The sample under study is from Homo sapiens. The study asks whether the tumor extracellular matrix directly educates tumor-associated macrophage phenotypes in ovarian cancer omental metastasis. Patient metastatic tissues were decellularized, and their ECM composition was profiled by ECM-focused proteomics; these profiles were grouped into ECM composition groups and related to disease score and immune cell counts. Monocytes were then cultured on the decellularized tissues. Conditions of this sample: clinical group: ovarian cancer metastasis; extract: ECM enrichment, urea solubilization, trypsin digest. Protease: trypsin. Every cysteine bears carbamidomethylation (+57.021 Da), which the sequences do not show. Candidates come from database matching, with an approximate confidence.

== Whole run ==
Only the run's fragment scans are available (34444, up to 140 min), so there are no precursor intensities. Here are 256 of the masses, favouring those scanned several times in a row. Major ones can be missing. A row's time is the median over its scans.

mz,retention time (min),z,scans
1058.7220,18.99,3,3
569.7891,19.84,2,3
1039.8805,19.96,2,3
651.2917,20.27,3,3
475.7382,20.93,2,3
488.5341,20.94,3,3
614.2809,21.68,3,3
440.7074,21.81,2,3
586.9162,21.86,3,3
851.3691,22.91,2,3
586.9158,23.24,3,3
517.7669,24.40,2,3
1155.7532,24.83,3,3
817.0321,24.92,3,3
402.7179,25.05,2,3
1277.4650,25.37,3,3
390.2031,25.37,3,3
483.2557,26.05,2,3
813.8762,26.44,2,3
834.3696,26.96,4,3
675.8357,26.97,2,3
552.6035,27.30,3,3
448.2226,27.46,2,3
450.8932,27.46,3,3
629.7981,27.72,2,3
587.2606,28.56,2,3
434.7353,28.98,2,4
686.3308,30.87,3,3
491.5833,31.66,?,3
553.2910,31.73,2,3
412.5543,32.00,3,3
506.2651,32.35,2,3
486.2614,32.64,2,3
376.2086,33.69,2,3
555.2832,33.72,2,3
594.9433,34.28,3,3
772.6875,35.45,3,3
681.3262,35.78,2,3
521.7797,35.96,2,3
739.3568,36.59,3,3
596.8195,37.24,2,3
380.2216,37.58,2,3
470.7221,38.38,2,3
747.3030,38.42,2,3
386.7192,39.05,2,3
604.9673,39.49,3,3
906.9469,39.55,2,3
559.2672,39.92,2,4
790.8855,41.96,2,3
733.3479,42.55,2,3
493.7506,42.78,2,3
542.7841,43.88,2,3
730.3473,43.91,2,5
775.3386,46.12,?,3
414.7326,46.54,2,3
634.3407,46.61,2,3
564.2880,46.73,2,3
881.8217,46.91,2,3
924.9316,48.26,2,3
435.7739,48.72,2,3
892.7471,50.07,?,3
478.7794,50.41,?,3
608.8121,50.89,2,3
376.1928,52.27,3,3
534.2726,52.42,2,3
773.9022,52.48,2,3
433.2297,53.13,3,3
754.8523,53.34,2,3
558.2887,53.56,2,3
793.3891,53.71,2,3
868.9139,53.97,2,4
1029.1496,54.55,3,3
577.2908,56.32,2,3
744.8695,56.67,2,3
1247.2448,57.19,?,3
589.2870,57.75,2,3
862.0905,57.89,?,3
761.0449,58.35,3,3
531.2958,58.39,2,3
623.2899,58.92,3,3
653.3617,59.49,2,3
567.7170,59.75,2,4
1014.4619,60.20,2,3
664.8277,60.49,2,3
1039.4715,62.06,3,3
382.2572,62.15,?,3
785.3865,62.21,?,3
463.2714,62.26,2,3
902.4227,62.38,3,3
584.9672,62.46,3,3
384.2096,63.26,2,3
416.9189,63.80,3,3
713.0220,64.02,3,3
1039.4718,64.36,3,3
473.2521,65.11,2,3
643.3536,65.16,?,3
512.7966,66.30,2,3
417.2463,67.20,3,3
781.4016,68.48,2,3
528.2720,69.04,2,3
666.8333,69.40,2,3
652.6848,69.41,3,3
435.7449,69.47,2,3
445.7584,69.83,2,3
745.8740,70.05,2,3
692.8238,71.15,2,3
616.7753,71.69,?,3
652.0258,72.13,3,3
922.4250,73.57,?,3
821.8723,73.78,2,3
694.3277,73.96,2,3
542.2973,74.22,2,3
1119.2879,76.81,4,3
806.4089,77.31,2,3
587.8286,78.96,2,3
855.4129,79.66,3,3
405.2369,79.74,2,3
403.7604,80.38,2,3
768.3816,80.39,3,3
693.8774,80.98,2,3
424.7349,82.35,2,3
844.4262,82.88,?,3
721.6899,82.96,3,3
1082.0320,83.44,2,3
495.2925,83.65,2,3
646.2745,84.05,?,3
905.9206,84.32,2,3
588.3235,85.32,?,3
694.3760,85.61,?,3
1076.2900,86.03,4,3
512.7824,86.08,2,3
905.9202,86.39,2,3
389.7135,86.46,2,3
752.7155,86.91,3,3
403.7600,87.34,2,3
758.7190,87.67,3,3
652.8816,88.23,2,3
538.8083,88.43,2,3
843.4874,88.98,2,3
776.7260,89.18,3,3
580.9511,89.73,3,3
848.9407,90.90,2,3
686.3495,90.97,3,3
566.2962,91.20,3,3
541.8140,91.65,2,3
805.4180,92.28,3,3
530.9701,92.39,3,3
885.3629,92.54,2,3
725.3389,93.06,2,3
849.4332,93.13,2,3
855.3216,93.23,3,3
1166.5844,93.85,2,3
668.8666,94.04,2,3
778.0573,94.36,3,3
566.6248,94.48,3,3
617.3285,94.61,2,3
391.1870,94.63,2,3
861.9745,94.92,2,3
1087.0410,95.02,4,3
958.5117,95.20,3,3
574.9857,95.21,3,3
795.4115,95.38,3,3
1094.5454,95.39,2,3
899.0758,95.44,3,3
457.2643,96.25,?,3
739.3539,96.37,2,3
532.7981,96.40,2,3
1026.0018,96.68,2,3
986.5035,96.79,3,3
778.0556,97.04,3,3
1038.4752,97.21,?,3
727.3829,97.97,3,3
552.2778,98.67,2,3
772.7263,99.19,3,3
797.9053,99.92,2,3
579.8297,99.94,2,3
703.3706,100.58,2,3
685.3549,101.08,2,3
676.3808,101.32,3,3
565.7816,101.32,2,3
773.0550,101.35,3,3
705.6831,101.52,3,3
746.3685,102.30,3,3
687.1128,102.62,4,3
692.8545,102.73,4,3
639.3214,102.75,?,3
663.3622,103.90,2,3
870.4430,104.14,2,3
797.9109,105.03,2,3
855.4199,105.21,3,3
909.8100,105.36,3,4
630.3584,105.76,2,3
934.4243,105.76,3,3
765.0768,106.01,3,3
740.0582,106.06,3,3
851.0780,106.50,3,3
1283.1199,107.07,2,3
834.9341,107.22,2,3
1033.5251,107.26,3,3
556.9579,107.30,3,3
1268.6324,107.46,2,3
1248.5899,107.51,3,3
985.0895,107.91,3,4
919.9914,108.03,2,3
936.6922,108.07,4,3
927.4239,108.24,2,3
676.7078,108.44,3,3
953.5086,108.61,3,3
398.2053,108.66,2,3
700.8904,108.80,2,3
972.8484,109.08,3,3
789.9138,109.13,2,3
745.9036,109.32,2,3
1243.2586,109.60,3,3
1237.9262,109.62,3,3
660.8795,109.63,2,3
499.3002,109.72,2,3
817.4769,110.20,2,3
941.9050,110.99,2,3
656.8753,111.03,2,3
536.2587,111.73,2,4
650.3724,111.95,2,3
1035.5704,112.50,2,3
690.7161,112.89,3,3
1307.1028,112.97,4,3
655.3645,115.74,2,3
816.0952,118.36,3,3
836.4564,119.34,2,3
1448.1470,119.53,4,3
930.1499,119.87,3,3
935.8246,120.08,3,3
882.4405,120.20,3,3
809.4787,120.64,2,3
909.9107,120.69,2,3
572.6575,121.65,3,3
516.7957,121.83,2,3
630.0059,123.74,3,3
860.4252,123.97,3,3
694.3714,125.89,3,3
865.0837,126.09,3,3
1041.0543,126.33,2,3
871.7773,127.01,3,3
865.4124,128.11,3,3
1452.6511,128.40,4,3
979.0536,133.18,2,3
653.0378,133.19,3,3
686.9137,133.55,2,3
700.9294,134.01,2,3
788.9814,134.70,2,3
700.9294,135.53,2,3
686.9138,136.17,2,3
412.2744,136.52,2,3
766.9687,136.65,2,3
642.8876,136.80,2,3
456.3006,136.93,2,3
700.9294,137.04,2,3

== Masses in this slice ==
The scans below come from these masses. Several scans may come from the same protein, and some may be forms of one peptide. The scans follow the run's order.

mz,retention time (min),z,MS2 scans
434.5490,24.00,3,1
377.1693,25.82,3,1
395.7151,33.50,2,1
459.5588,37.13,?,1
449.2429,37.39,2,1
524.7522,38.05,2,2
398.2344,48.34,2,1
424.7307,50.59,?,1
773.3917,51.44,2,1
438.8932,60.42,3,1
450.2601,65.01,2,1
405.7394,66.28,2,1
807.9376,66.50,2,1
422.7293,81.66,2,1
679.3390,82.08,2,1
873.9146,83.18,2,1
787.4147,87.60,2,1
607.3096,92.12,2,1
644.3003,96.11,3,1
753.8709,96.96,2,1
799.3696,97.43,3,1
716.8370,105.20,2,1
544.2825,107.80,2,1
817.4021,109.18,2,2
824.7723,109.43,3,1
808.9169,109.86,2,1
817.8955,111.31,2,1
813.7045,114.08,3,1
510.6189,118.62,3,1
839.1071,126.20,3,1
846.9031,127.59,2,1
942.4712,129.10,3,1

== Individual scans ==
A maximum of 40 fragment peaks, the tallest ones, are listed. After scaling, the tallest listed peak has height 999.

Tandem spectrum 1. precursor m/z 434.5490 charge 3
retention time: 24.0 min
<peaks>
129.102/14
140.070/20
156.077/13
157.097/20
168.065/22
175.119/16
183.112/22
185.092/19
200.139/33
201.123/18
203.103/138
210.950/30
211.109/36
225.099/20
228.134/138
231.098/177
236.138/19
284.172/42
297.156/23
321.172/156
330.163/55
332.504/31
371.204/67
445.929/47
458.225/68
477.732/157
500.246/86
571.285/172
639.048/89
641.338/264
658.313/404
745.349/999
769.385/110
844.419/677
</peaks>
Fragment matches: 129.102 y1-H2O, 200.139 internal VQ-CO, 203.103 a2, 225.099 internal SH, 228.134 internal VQ, 231.098 b2, 284.172 y2, 330.163 b3, 371.204 y3, 458.225 b4, 477.732 y9-H2O^2, 500.246 y4, 571.285 y5, 658.313 y6, 745.349 y7, 844.419 y8
Hits:
* TEVQVSSAESHK [0.99]

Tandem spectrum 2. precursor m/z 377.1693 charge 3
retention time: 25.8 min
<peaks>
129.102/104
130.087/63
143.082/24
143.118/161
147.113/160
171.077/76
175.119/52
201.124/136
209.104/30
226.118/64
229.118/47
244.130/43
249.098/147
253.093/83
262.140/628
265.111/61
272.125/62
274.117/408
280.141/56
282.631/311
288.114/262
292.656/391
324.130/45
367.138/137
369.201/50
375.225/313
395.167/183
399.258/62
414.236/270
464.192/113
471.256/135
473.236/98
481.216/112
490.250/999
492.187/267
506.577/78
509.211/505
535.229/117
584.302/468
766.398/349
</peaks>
Fragment matches: 129.102 y1-H2O, 130.087 y1-NH3, 143.082 b2, 147.113 y1, 201.124 internal DI-CO, 209.104 internal AH, 229.118 internal DI, 244.130 y2-H2O, 253.093 internal HD, 262.140 y2, 280.141 b3, 324.130 internal AHD, 367.138 internal HDN, 375.225 y3, 395.167 b4, 481.216 a5, 490.250 y4, 492.187 b5-NH3, 509.211 b5
Hits:
* AAHDNMDIDK [0.99]

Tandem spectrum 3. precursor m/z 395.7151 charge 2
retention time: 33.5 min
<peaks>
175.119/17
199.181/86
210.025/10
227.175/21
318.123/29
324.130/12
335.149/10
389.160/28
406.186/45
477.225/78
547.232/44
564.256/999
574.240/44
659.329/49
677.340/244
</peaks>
Fragment matches: 175.119 y1, 199.181 a2, 227.175 b2, 318.123 y2-NH3, 335.149 y2, 389.160 y3-NH3, 406.186 y3, 477.225 y4, 547.232 y5-NH3, 564.256 y5, 659.329 y6-H2O, 677.340 y6
Hits:
* LLSAACR [0.99]

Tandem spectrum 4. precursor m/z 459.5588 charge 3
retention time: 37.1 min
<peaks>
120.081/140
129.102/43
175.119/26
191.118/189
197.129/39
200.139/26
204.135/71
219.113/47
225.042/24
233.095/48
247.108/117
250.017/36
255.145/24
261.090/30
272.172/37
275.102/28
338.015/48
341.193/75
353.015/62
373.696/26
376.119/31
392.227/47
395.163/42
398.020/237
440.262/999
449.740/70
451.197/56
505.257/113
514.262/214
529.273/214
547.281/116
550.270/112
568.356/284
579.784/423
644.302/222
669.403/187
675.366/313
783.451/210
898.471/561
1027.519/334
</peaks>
Fragment matches: 120.081 immonium F, 175.119 y1, 191.118 a2, 219.113 b2, 233.095 internal ME-CO, 255.145 y2-NH3, 261.090 internal ME, 272.172 y2, 376.119 internal MED, 392.227 y7^2, 440.262 y4, 449.740 y8^2, 505.257 y9-H2O^2, 514.262 y9^2, 568.356 y5, 579.784 y10^2, 669.403 y6, 783.451 y7, 898.471 y8, 1027.519 y9
Hits:
* AFMEDNTKPAPR [0.99]

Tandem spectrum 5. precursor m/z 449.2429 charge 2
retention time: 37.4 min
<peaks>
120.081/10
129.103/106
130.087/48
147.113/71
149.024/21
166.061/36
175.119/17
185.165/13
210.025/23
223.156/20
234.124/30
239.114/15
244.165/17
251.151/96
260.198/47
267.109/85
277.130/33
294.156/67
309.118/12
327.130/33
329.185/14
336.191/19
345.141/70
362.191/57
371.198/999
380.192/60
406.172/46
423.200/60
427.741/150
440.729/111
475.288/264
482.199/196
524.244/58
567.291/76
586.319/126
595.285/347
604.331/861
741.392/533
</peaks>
Fragment matches: 129.103 a1, 130.087 y1-NH3, 147.113 y1, 239.114 internal HE-CO, 260.198 y2, 267.109 internal HE, 294.156 b2, 327.130 internal ETN-H2O, 329.185 internal TNL, 345.141 internal ETN, 362.191 y6-H2O^2, 371.198 y6^2, 423.200 b3, 440.729 p-NH3^2, 475.288 y4, 482.199 internal HETN, 524.244 b4, 586.319 y5-H2O, 604.331 y5, 741.392 y6
Hits:
* [Carbamyl]-IHETNLK [0.85]
* another sequence or form [0.15]

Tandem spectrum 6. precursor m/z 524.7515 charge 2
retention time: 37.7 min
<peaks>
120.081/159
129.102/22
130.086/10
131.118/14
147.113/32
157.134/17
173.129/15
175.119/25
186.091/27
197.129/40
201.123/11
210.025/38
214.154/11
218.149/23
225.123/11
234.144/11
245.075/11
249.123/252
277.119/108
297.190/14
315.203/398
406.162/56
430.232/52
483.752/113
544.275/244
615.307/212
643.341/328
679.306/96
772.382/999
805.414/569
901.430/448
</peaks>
Fragment matches: 120.081 immonium F, 129.102 y1-H2O, 130.086 y1-NH3, 147.113 y1, 201.123 y2-NH3, 218.149 y2, 249.123 a2, 277.119 b2, 297.190 y3-H2O, 315.203 y3, 406.162 b3, 430.232 y4, 544.275 y5, 643.341 y6, 772.382 y7, 901.430 y8
Hits:
* FEEVNDPAK [0.99]

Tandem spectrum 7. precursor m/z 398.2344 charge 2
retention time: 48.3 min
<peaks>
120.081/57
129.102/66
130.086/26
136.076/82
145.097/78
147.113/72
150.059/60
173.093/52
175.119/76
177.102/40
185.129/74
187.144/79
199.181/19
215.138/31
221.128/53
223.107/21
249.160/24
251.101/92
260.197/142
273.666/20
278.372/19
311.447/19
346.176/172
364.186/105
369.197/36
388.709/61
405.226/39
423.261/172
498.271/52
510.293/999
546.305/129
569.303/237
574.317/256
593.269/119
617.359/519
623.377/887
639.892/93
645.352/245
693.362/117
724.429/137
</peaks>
Fragment matches: 129.102 y1-H2O, 130.086 y1-NH3, 136.076 immonium Y, 145.097 a2, 147.113 y1, 173.093 b2, 187.144 internal TI-CO, 215.138 internal TI, 223.107 internal SY-CO, 251.101 internal SY, 260.197 y2, 346.176 internal ISY-H2O, 364.186 internal ISY, 423.261 y3, 510.293 y4, 623.377 y5, 724.429 y6
Hits:
* ATISYLK [0.98]

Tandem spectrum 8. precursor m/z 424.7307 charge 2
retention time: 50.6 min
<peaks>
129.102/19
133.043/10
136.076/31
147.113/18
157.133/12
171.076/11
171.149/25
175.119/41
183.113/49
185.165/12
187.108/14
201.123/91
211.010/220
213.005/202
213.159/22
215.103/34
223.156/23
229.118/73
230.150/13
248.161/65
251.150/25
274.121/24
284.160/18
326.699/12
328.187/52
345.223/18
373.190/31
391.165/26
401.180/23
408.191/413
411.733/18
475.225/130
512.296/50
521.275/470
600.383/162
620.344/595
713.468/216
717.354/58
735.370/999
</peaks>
Fragment matches: 129.102 y1-H2O, 133.043 immonium C(cam), 147.113 y1, 185.165 internal VL-CO, 187.108 internal DV-CO, 201.123 a2, 213.159 internal VL, 215.103 internal DV, 229.118 b2, 230.150 y2-H2O, 248.161 y2, 274.121 internal LC, 328.187 b3, 373.190 internal VLC, 391.165 y3-NH3, 408.191 y3, 521.275 y4, 620.344 y5, 717.354 y6-H2O, 735.370 y6
Hits:
* LDVLCTK [0.99]

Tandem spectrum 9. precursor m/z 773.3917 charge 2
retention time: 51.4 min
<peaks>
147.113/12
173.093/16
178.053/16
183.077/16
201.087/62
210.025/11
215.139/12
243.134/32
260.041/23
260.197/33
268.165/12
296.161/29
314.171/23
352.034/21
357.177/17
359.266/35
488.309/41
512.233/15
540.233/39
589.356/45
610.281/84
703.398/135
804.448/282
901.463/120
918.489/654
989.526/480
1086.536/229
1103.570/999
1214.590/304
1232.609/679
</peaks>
Fragment matches: 147.113 y1, 173.093 a2, 183.077 b2-H2O, 201.087 b2, 215.139 internal LE-CO, 243.134 internal LE, 260.197 y2, 296.161 b3-H2O, 314.171 b3, 357.177 internal LEN, 359.266 y3, 488.309 y4, 540.233 b5-NH3, 589.356 y5, 610.281 b6-H2O, 703.398 y6, 804.448 y7, 901.463 y8-NH3, 918.489 y8, 989.526 y9, 1086.536 y10-NH3, 1103.570 y10, 1232.609 y11
Hits:
* EALENANTNTEVLK [0.99]

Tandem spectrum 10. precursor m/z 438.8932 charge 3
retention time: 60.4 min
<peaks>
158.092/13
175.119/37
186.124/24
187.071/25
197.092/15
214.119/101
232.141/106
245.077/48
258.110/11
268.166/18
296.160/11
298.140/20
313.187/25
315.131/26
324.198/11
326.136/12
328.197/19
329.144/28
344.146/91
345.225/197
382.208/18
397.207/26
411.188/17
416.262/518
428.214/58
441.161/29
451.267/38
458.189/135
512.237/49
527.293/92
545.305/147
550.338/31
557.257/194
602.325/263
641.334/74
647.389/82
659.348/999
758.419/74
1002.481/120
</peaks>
Fragment matches: 158.092 y1-NH3, 175.119 y1, 186.124 a2, 187.071 internal GE, 197.092 b2-NH3, 214.119 b2, 232.141 y2, 245.077 internal DE, 258.110 internal GEA, 296.160 b3-NH3, 313.187 b3, 315.131 internal GGEA, 326.136 internal VDE-H2O, 328.197 y3-NH3, 329.144 internal NVD, 344.146 internal VDE, 345.225 y3, 411.188 b4-NH3, 416.262 y4, 428.214 b4, 458.189 internal NVDE, 527.293 y5-H2O, 545.305 y5, 557.257 b5, 602.325 y6, 641.334 y7-H2O, 659.348 y7, 758.419 y8, 1002.481 y10
Hits:
* VNVDEVGGEALGR [0.99]

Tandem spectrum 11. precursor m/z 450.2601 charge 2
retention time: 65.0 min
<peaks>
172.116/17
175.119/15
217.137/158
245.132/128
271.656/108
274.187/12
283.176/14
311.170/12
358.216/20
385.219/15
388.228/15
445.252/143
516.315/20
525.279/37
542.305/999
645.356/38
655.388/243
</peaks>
Fragment matches: 175.119 y1, 217.137 a2, 245.132 b2, 271.656 y6^2, 311.170 internal PGGV, 358.216 b3, 388.228 y4, 445.252 y5, 525.279 y6-NH3, 542.305 y6, 655.388 y7
Hits:
* MLLPGGVGR [0.99]

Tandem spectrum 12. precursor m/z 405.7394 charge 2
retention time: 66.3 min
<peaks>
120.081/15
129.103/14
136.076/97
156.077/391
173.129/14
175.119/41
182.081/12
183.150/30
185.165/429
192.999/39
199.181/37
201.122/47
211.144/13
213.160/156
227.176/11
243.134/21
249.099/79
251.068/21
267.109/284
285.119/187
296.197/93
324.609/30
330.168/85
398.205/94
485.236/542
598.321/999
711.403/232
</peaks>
Fragment matches: 156.077 y1, 173.129 internal LS-CO, 185.165 a2, 199.181 internal LL-CO, 201.122 internal LS, 213.160 b2, 227.176 internal LL, 243.134 internal LE, 267.109 y2-H2O, 285.119 y2, 330.168 internal SLE, 398.205 y3, 485.236 y4, 598.321 y5, 711.403 y6
Hits:
* VLLSLEH [0.99]

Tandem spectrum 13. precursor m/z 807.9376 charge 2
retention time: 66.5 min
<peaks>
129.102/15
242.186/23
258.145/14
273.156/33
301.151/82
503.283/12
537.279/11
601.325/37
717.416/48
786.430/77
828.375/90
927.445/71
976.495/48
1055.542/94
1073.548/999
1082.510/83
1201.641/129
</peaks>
Fragment matches: 129.102 y1-H2O, 242.186 internal LK, 273.156 a3, 301.151 b3, 503.283 y4, 537.279 y10^2, 601.325 y11^2, 717.416 y6, 976.495 y9, 1055.542 y10-H2O, 1073.548 y10, 1201.641 y11
Hits:
* [Carbamyl]-TGVLKPGSDTLQEVK [0.35]
* another sequence or form [0.65]

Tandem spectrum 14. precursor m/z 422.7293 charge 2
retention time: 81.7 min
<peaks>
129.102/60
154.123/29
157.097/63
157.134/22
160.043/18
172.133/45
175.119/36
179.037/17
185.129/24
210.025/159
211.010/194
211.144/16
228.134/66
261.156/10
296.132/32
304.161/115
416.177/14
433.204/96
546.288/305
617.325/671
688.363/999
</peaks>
Fragment matches: 129.102 a1, 157.097 b1, 157.134 internal AL-CO, 175.119 y1, 185.129 internal AL, 228.134 b2, 304.161 y2, 416.177 y3-NH3, 433.204 y3, 546.288 y4, 617.325 y5, 688.363 y6
Hits:
* [Carbamyl]-LAALEER [0.85]
* another sequence or form [0.15]

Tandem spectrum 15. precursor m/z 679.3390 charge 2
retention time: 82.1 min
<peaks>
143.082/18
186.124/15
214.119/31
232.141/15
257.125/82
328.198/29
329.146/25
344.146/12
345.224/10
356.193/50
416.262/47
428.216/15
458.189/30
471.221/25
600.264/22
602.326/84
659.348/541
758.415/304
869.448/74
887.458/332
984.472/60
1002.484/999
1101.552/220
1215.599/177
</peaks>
Compared with scan 10, the neutral mass is about 43.01 Da heavier. The peaks in common include that scan's y2, y3, y4, y6, y7, y8 and y10. Shifted by that mass: that scan's b2 to 257.125, b3 to 356.193, b4 to 471.221, b5 to 600.264.
Fragment matches: 143.082 b1, 186.124 internal NV-CO, 214.119 internal NV, 232.141 y2, 257.125 b2, 328.198 a3, 329.146 internal NVD, 344.146 internal VDE, 345.224 y3, 356.193 b3, 416.262 y4, 458.189 internal NVDE, 471.221 b4, 600.264 b5, 602.326 y6, 659.348 y7, 758.415 y8, 869.448 y9-H2O, 887.458 y9, 984.472 y10-H2O, 1002.484 y10, 1101.552 y11, 1215.599 y12
Hits:
* [Carbamyl]-VNVDEVGGEALGR [0.90]

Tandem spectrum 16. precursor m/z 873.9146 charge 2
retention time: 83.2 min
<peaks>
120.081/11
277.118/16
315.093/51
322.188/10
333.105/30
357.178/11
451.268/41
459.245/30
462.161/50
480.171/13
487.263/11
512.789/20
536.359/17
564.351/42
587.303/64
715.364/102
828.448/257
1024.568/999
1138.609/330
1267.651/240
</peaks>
Fragment matches: 120.081 immonium F, 277.118 internal FE, 315.093 b3-H2O, 322.188 y2, 333.105 b3, 459.245 y3, 462.161 b4-H2O, 480.171 b4, 512.789 y8^2, 587.303 y4, 715.364 y5, 828.448 y6, 1024.568 y8, 1138.609 y9, 1267.651 y10
Hits:
* [Carbamyl]-SDSFENPVLQQHFR [0.85]
* another sequence or form [0.15]

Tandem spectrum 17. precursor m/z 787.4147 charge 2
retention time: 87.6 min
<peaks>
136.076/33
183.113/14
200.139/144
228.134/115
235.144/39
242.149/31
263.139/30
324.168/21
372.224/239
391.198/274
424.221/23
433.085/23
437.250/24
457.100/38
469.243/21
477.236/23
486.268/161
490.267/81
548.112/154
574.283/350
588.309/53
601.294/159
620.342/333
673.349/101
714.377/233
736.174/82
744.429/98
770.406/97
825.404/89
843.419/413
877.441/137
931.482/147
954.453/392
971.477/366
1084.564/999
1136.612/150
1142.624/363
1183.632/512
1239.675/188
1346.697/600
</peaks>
Fragment matches: 136.076 immonium Y, 200.139 a2, 228.134 b2, 235.144 internal YV-CO, 242.149 internal LQ, 263.139 internal YV, 372.224 y4, 391.198 b3, 469.243 y5-NH3, 477.236 y9-H2O^2, 486.268 y5, 490.267 b4, 601.294 y6, 714.377 y7, 825.404 y8-H2O, 843.419 y8, 954.453 y9-NH3, 971.477 y9, 1084.564 y10, 1183.632 y11, 1346.697 y12
Hits:
* NIYVLQELDNPGAK [0.99]

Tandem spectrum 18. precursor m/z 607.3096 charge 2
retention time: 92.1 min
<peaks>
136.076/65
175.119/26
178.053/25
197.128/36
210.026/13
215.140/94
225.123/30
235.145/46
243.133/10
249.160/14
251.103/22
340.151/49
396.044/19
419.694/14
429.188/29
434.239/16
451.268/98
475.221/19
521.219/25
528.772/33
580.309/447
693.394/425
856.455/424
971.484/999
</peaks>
Fragment matches: 136.076 immonium Y, 175.119 y1, 215.140 a2, 225.123 b2-H2O, 243.133 b2, 340.151 b3-H2O, 434.239 y3-NH3, 451.268 y3, 521.219 b4, 580.309 y4, 693.394 y5, 856.455 y6, 971.484 y7
Hits:
* EIDYIQ[Deamidated]YLR [0.99]

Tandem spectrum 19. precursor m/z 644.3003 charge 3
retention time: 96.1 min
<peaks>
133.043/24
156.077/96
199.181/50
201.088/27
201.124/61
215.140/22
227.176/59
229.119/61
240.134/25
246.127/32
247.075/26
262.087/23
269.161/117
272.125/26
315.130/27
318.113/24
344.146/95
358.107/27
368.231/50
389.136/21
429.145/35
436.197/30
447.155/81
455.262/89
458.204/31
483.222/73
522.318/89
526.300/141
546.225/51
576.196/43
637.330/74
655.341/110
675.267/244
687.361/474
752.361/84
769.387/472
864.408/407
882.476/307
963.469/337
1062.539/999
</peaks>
Fragment matches: 133.043 immonium C(cam), 156.077 y1, 201.088 internal AE, 201.124 a2, 215.140 internal LT, 229.119 b2, 247.075 internal DM, 262.087 internal TC, 269.161 y2, 315.130 internal NEA, 318.113 internal DMA, 344.146 b3, 368.231 y3, 447.155 internal EDMA, 455.262 y4, 526.300 y5, 546.225 b5, 637.330 y6-H2O, 655.341 y6, 675.267 b6, 752.361 y7-NH3, 769.387 y7, 882.476 y8
Hits:
* VEDMAELTCLNEASVLH [0.99]

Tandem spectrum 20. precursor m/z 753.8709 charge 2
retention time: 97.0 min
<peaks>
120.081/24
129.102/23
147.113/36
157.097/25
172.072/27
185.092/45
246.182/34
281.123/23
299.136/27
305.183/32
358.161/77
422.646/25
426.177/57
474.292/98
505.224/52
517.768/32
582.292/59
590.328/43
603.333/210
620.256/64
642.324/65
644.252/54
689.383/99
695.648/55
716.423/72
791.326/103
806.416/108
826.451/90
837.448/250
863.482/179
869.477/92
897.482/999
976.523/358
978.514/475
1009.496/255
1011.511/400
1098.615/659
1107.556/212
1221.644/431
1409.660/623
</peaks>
Fragment matches: 120.081 immonium F, 129.102 y1-H2O, 147.113 y1, 157.097 a2, 185.092 b2, 246.182 y2, 281.123 b3-H2O, 299.136 b3, 358.161 internal IED, 474.292 y4, 603.333 y5, 644.252 b6, 716.423 y6, 791.326 b7, 863.482 y7, 978.514 y8, 1107.556 y9, 1409.660 y12
Hits:
* PSNTEDFIEDIVK [0.99]

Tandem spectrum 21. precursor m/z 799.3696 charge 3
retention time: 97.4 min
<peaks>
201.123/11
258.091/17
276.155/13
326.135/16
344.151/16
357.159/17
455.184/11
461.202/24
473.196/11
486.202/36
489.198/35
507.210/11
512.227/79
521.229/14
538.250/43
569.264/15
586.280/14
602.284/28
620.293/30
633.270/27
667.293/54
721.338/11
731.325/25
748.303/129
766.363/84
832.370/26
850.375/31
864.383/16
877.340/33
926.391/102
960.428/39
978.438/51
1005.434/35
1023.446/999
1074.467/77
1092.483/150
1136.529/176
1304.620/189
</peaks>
Fragment matches: 201.123 a2, 258.091 internal PC, 276.155 y2, 326.135 b3-H2O, 357.159 internal PCV, 455.184 y7-NH3^2, 473.196 internal ETQN, 486.202 internal PCVE, 489.198 b4-H2O, 507.210 b4, 512.227 y8^2, 521.229 y4-NH3, 538.250 y4, 602.284 b5-H2O, 620.293 b5, 633.270 internal PCVEF, 667.293 y5, 731.325 b6-H2O, 766.363 y6, 832.370 b7-H2O, 850.375 b7, 926.391 y7, 960.428 b8-H2O, 978.438 b8, 1005.434 y8-H2O, 1023.446 y8, 1074.467 b9-H2O, 1092.483 b9, 1136.529 y9, 1304.620 y11
Hits:
* EVDYLETQNPALPCVEFDEK [0.99]

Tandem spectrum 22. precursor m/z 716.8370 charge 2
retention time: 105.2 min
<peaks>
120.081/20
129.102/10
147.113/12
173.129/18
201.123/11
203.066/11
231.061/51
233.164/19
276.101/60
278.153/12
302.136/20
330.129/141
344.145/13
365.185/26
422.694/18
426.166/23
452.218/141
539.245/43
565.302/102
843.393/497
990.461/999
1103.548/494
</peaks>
Fragment matches: 120.081 immonium F, 129.102 y1-H2O, 147.113 y1, 173.129 internal IS-CO, 201.123 internal IS, 203.066 a2, 231.061 b2, 278.153 y2, 302.136 a3, 330.129 b3, 365.185 y3, 426.166 internal FYN[Deamidated], 452.218 y4, 565.302 y5, 843.393 y7, 990.461 y8, 1103.548 y9
Hits:
* DDVLFYN[Deamidated]ISSMK [0.98]

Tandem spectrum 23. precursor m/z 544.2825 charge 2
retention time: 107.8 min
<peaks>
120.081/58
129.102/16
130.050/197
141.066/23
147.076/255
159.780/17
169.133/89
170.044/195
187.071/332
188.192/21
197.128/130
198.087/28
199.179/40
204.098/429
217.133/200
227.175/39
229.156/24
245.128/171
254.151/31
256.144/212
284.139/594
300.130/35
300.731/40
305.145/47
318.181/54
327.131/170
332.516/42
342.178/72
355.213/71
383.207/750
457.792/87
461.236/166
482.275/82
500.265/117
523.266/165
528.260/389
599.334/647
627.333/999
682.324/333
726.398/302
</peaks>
Fragment matches: 120.081 immonium F, 130.050 y1-NH3, 147.076 y1, 169.133 a2, 187.071 y2-NH3, 197.128 b2, 204.098 y2, 305.145 y3, 342.178 internal PFP, 383.207 internal PWV, 461.236 y5, 528.260 internal PFPW, 599.334 a5, 627.333 b5, 726.398 b6
Hits:
* VPFPWVGTGQ [0.99]

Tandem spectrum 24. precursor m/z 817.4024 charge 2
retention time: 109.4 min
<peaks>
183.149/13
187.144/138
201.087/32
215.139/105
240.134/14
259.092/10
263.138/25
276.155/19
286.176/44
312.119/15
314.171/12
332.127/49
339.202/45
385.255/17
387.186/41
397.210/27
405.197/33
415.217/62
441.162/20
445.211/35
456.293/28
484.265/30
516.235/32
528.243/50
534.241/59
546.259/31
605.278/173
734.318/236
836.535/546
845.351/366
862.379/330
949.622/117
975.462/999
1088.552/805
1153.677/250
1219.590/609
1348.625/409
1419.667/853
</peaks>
Fragment matches: 187.144 a2, 201.087 internal AE, 215.139 b2, 259.092 internal EE, 276.155 y2, 286.176 b3, 314.171 internal LAE, 332.127 internal AEM, 387.186 y3-H2O, 397.210 b4-H2O, 405.197 y3, 415.217 b4, 445.211 internal LAEM, 516.235 y4-H2O, 528.243 b5-H2O, 534.241 y4, 546.259 b5, 605.278 y5, 734.318 y6, 845.351 y7-NH3, 862.379 y7, 975.462 y8, 1088.552 y9, 1219.590 y10, 1348.625 y11, 1419.667 y12
Hits:
* TLAEMLLQEAEEEK [0.99]

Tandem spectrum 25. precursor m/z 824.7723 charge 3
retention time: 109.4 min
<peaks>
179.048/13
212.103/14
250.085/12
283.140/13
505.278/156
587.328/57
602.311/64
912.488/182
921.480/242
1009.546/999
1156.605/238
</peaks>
Fragment matches: 212.103 internal NP, 283.140 internal ANP, 505.278 y9^2, 587.328 y5, 602.311 b12^2, 912.488 y8, 921.480 b9, 1009.546 y9, 1156.605 y10
Hits:
* LHLSGIDANPNALFPPVEFPAPR [0.90]

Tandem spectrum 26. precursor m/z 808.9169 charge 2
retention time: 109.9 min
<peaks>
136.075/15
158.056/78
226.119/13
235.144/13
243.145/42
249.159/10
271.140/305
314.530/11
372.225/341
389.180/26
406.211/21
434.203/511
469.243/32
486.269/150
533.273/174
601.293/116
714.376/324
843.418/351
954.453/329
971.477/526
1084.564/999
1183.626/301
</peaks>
Relative to scan 17, the neutral mass is about 43.00 Da heavier. Shared peaks include that scan's y4, y5, y6, y7, y8, y9, y10 and y11. Shifted by that mass: that scan's b2 to 271.140, b3 to 434.203, b4 to 533.273.
Fragment matches: 136.075 immonium Y, 158.056 b1, 226.119 internal PGA, 243.145 a2, 271.140 b2, 372.225 y4, 406.211 a3, 434.203 b3, 469.243 y5-NH3, 486.269 y5, 533.273 b4, 601.293 y6, 714.376 y7, 843.418 y8, 954.453 y9-NH3, 971.477 y9, 1084.564 y10, 1183.626 y11
Hits:
* [Carbamyl]-NIYVLQELDNPGAK [0.90]

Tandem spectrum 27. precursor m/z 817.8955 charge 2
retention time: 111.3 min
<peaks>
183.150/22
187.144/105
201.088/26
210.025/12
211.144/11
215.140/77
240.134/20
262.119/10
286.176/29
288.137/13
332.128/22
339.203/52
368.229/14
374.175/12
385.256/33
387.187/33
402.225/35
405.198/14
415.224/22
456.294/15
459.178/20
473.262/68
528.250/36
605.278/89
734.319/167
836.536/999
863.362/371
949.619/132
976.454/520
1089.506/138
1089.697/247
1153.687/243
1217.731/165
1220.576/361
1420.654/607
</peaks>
Against scan 24, this peptide measures about 0.99 Da heavier. The peaks in common include scan 24's b2, b3, b4, y3, y5 and y6. Moved by the same mass: scan 24's y7 to 863.362, y8 to 976.454, y10 to 1220.576, y12 to 1420.654.
Fragment matches: 187.144 a2, 201.088 internal AE, 215.140 b2, 286.176 b3, 332.128 internal AEM, 374.175 internal EML, 387.187 y3-H2O, 405.198 y3, 415.224 b4, 528.250 b5-H2O, 605.278 y5, 734.319 y6, 863.362 y7, 976.454 y8, 1220.576 y10, 1420.654 y12
Hits:
* TLAEMLLQ[Deamidated]EAEEEK [0.99]

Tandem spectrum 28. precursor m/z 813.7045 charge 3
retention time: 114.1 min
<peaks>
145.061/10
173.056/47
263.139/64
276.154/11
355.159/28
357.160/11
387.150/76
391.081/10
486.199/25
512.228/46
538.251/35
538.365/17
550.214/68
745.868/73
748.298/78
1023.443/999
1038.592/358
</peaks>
Fragment matches: 145.061 a1, 173.056 b1, 276.154 y2, 357.160 internal PCV, 387.150 b3, 486.199 internal PCVE, 512.228 y8^2, 538.251 y4, 550.214 b4, 748.298 internal PCVEFD, 1023.443 y8
Hits:
* [Carbamyl]-EVDYLETQNPALPCVEFDEK [0.40]
* another sequence or form [0.60]

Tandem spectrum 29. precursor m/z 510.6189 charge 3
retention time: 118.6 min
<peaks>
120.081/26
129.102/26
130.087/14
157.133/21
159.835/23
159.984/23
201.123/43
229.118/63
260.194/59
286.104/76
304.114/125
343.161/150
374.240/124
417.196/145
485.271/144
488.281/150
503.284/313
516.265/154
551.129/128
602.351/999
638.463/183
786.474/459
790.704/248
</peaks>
Fragment matches: 129.102 y1-H2O, 130.087 y1-NH3, 201.123 internal DL-CO, 229.118 internal DL, 260.194 y2, 286.104 b3-H2O, 304.114 b3, 343.161 internal VEN, 374.240 y3, 417.196 b4, 485.271 y4-H2O, 503.284 y4, 516.265 b5, 602.351 y5, 786.474 y7
Hits:
* STDLVVEAIVENLK [0.99]

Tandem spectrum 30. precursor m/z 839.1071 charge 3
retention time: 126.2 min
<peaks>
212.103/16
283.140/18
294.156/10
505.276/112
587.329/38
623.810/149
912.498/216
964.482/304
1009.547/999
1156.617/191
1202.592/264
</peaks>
Fragment matches: 212.103 internal NP, 283.140 internal ANP, 294.156 b2, 505.276 y9^2, 587.329 y5, 623.810 b12^2, 912.498 y8, 964.482 b9, 1009.547 y9, 1156.617 y10
Hits:
* [Carbamyl]-LHLSGIDANPNALFPPVEFPAPR [0.35]
* another sequence or form [0.65]

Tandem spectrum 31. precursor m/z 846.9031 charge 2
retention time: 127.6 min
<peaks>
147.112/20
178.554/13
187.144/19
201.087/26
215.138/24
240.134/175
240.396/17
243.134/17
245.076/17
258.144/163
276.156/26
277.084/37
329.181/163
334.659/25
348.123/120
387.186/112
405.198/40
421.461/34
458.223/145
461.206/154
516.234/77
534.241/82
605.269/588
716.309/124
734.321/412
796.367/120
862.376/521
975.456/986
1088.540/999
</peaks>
Fragment matches: -
Hits: not identified

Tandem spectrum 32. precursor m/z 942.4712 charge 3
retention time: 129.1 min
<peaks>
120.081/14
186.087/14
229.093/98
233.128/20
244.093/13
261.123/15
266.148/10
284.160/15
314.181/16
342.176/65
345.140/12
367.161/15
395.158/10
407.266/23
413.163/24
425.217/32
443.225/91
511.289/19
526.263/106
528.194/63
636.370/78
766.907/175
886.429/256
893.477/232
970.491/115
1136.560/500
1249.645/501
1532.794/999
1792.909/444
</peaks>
Fragment matches: 120.081 immonium F, 229.093 b2, 233.128 internal PY-CO, 244.093 internal DQ, 261.123 internal PY, 266.148 internal PSV-H2O, 284.160 internal PSV, 314.181 a3, 342.176 b3, 345.140 internal TDQ, 407.266 y3, 425.217 b4-H2O, 443.225 b4, 511.289 internal PSVLN, 526.263 b5-H2O, 636.370 y5, 766.907 y13^2, 886.429 b8, 893.477 y7, 970.491 y16^2, 1136.560 y9, 1249.645 y10, 1532.794 y13, 1792.909 y15
Hits:
* [Carbamyl]-GQLTTDQVFPYPSVLNEEQTQFLK [0.35]
* another sequence or form [0.65]

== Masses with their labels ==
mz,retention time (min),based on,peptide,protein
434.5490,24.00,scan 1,TEVQVSSAESHK,PECAM1
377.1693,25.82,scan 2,AAHDNMDIDK,CHMP4B (or a close relative)
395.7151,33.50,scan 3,LLSAACR,FASN (or a close relative)
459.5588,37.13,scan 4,AFMEDNTKPAPR,OLFML1
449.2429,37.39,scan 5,[Carbamyl]-IHETNLK,ACO2
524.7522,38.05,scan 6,FEEVNDPAK,ACADVL
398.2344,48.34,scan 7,ATISYLK,RECQL (or a close relative)
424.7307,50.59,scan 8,LDVLCTK,NT5E
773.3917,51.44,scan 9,EALENANTNTEVLK,CHMP4B
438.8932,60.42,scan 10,VNVDEVGGEALGR,HBB (or a close relative)
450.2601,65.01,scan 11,MLLPGGVGR,OLFML1
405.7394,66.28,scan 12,VLLSLEH,FASN
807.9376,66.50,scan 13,[Carbamyl]-TGVLKPGSDTLQEVK (only a guess),"CMA1, if the peptide is right"
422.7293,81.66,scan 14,[Carbamyl]-LAALEER,OLFML3
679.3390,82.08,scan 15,[Carbamyl]-VNVDEVGGEALGR,HBB (or a close relative)
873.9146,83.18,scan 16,[Carbamyl]-SDSFENPVLQQHFR,XRCC6
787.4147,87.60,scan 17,NIYVLQELDNPGAK,XRCC6
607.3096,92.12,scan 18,EIDYIQ[Deamidated]YLR,OLFML1
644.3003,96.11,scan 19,VEDMAELTCLNEASVLH,MYH9 (or a close relative)
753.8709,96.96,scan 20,PSNTEDFIEDIVK,RECQL
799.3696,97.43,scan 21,EVDYLETQNPALPCVEFDEK,OLFML3
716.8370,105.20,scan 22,DDVLFYN[Deamidated]ISSMK,PECAM1
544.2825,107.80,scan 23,VPFPWVGTGQ,OLFML3
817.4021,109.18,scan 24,TLAEMLLQEAEEEK,OLFML1
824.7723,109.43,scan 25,LHLSGIDANPNALFPPVEFPAPR,FASN
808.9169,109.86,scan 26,[Carbamyl]-NIYVLQELDNPGAK,XRCC6
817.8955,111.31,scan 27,TLAEMLLQ[Deamidated]EAEEEK,OLFML1
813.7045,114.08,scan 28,[Carbamyl]-EVDYLETQNPALPCVEFDEK (only a guess),"OLFML3, if the peptide is right"
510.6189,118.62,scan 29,STDLVVEAIVENLK,HADH
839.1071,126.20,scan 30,[Carbamyl]-LHLSGIDANPNALFPPVEFPAPR (only a guess),"FASN, if the peptide is right"
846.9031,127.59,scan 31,unknown,-
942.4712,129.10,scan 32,[Carbamyl]-GQLTTDQVFPYPSVLNEEQTQFLK (only a guess),"ACADVL, if the peptide is right"

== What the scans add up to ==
- Scans 1 and 22: 2 peptides of Platelet endothelial cell adhesion molecule (PECAM1, P16284). These scans cover residues 78-89 and 691-702 of its 738 residues.
- Scans 2 and 9: 2 peptides of Charged multivesicular body protein 4b (CHMP4B, Q9H444). These scans cover residues 94-107 and 118-127 of its 224 residues. 1 of the peptides could also come from a close relative.
- Scans 3, 12 and 25: 3 peptides of Fatty acid synthase (FASN, P49327). These scans cover residues 344-350, 803-825 and 1181-1187 of its 2511 residues. 1 of the peptides could also come from a close relative. Scan 30 may belong here too.
- Scans 4, 11, 18, 24 and 27: 4 peptides of Olfactomedin-like protein 1 (OLFML1, Q6UWY5). These scans cover residues 98-106, 118-131, 194-205 and 250-258 of its 402 residues.
- Scans 7 and 20: 2 peptides of ATP-dependent DNA helicase Q1 (RECQL, P46063). These scans cover residues 294-306 and 565-571 of its 649 residues. 1 of the peptides could also come from a close relative.
- Scans 14, 21 and 23: 3 peptides of Olfactomedin-like protein 3 (OLFML3, Q9NRN5). These scans cover residues 34-40, 93-112 and 203-212 of its 406 residues. Scan 28 may belong here too.
- Scans 16, 17 and 26: 2 peptides of X-ray repair cross-complementing protein 6 (XRCC6, P12956). These scans cover residues 101-114 and 475-488 of its 609 residues.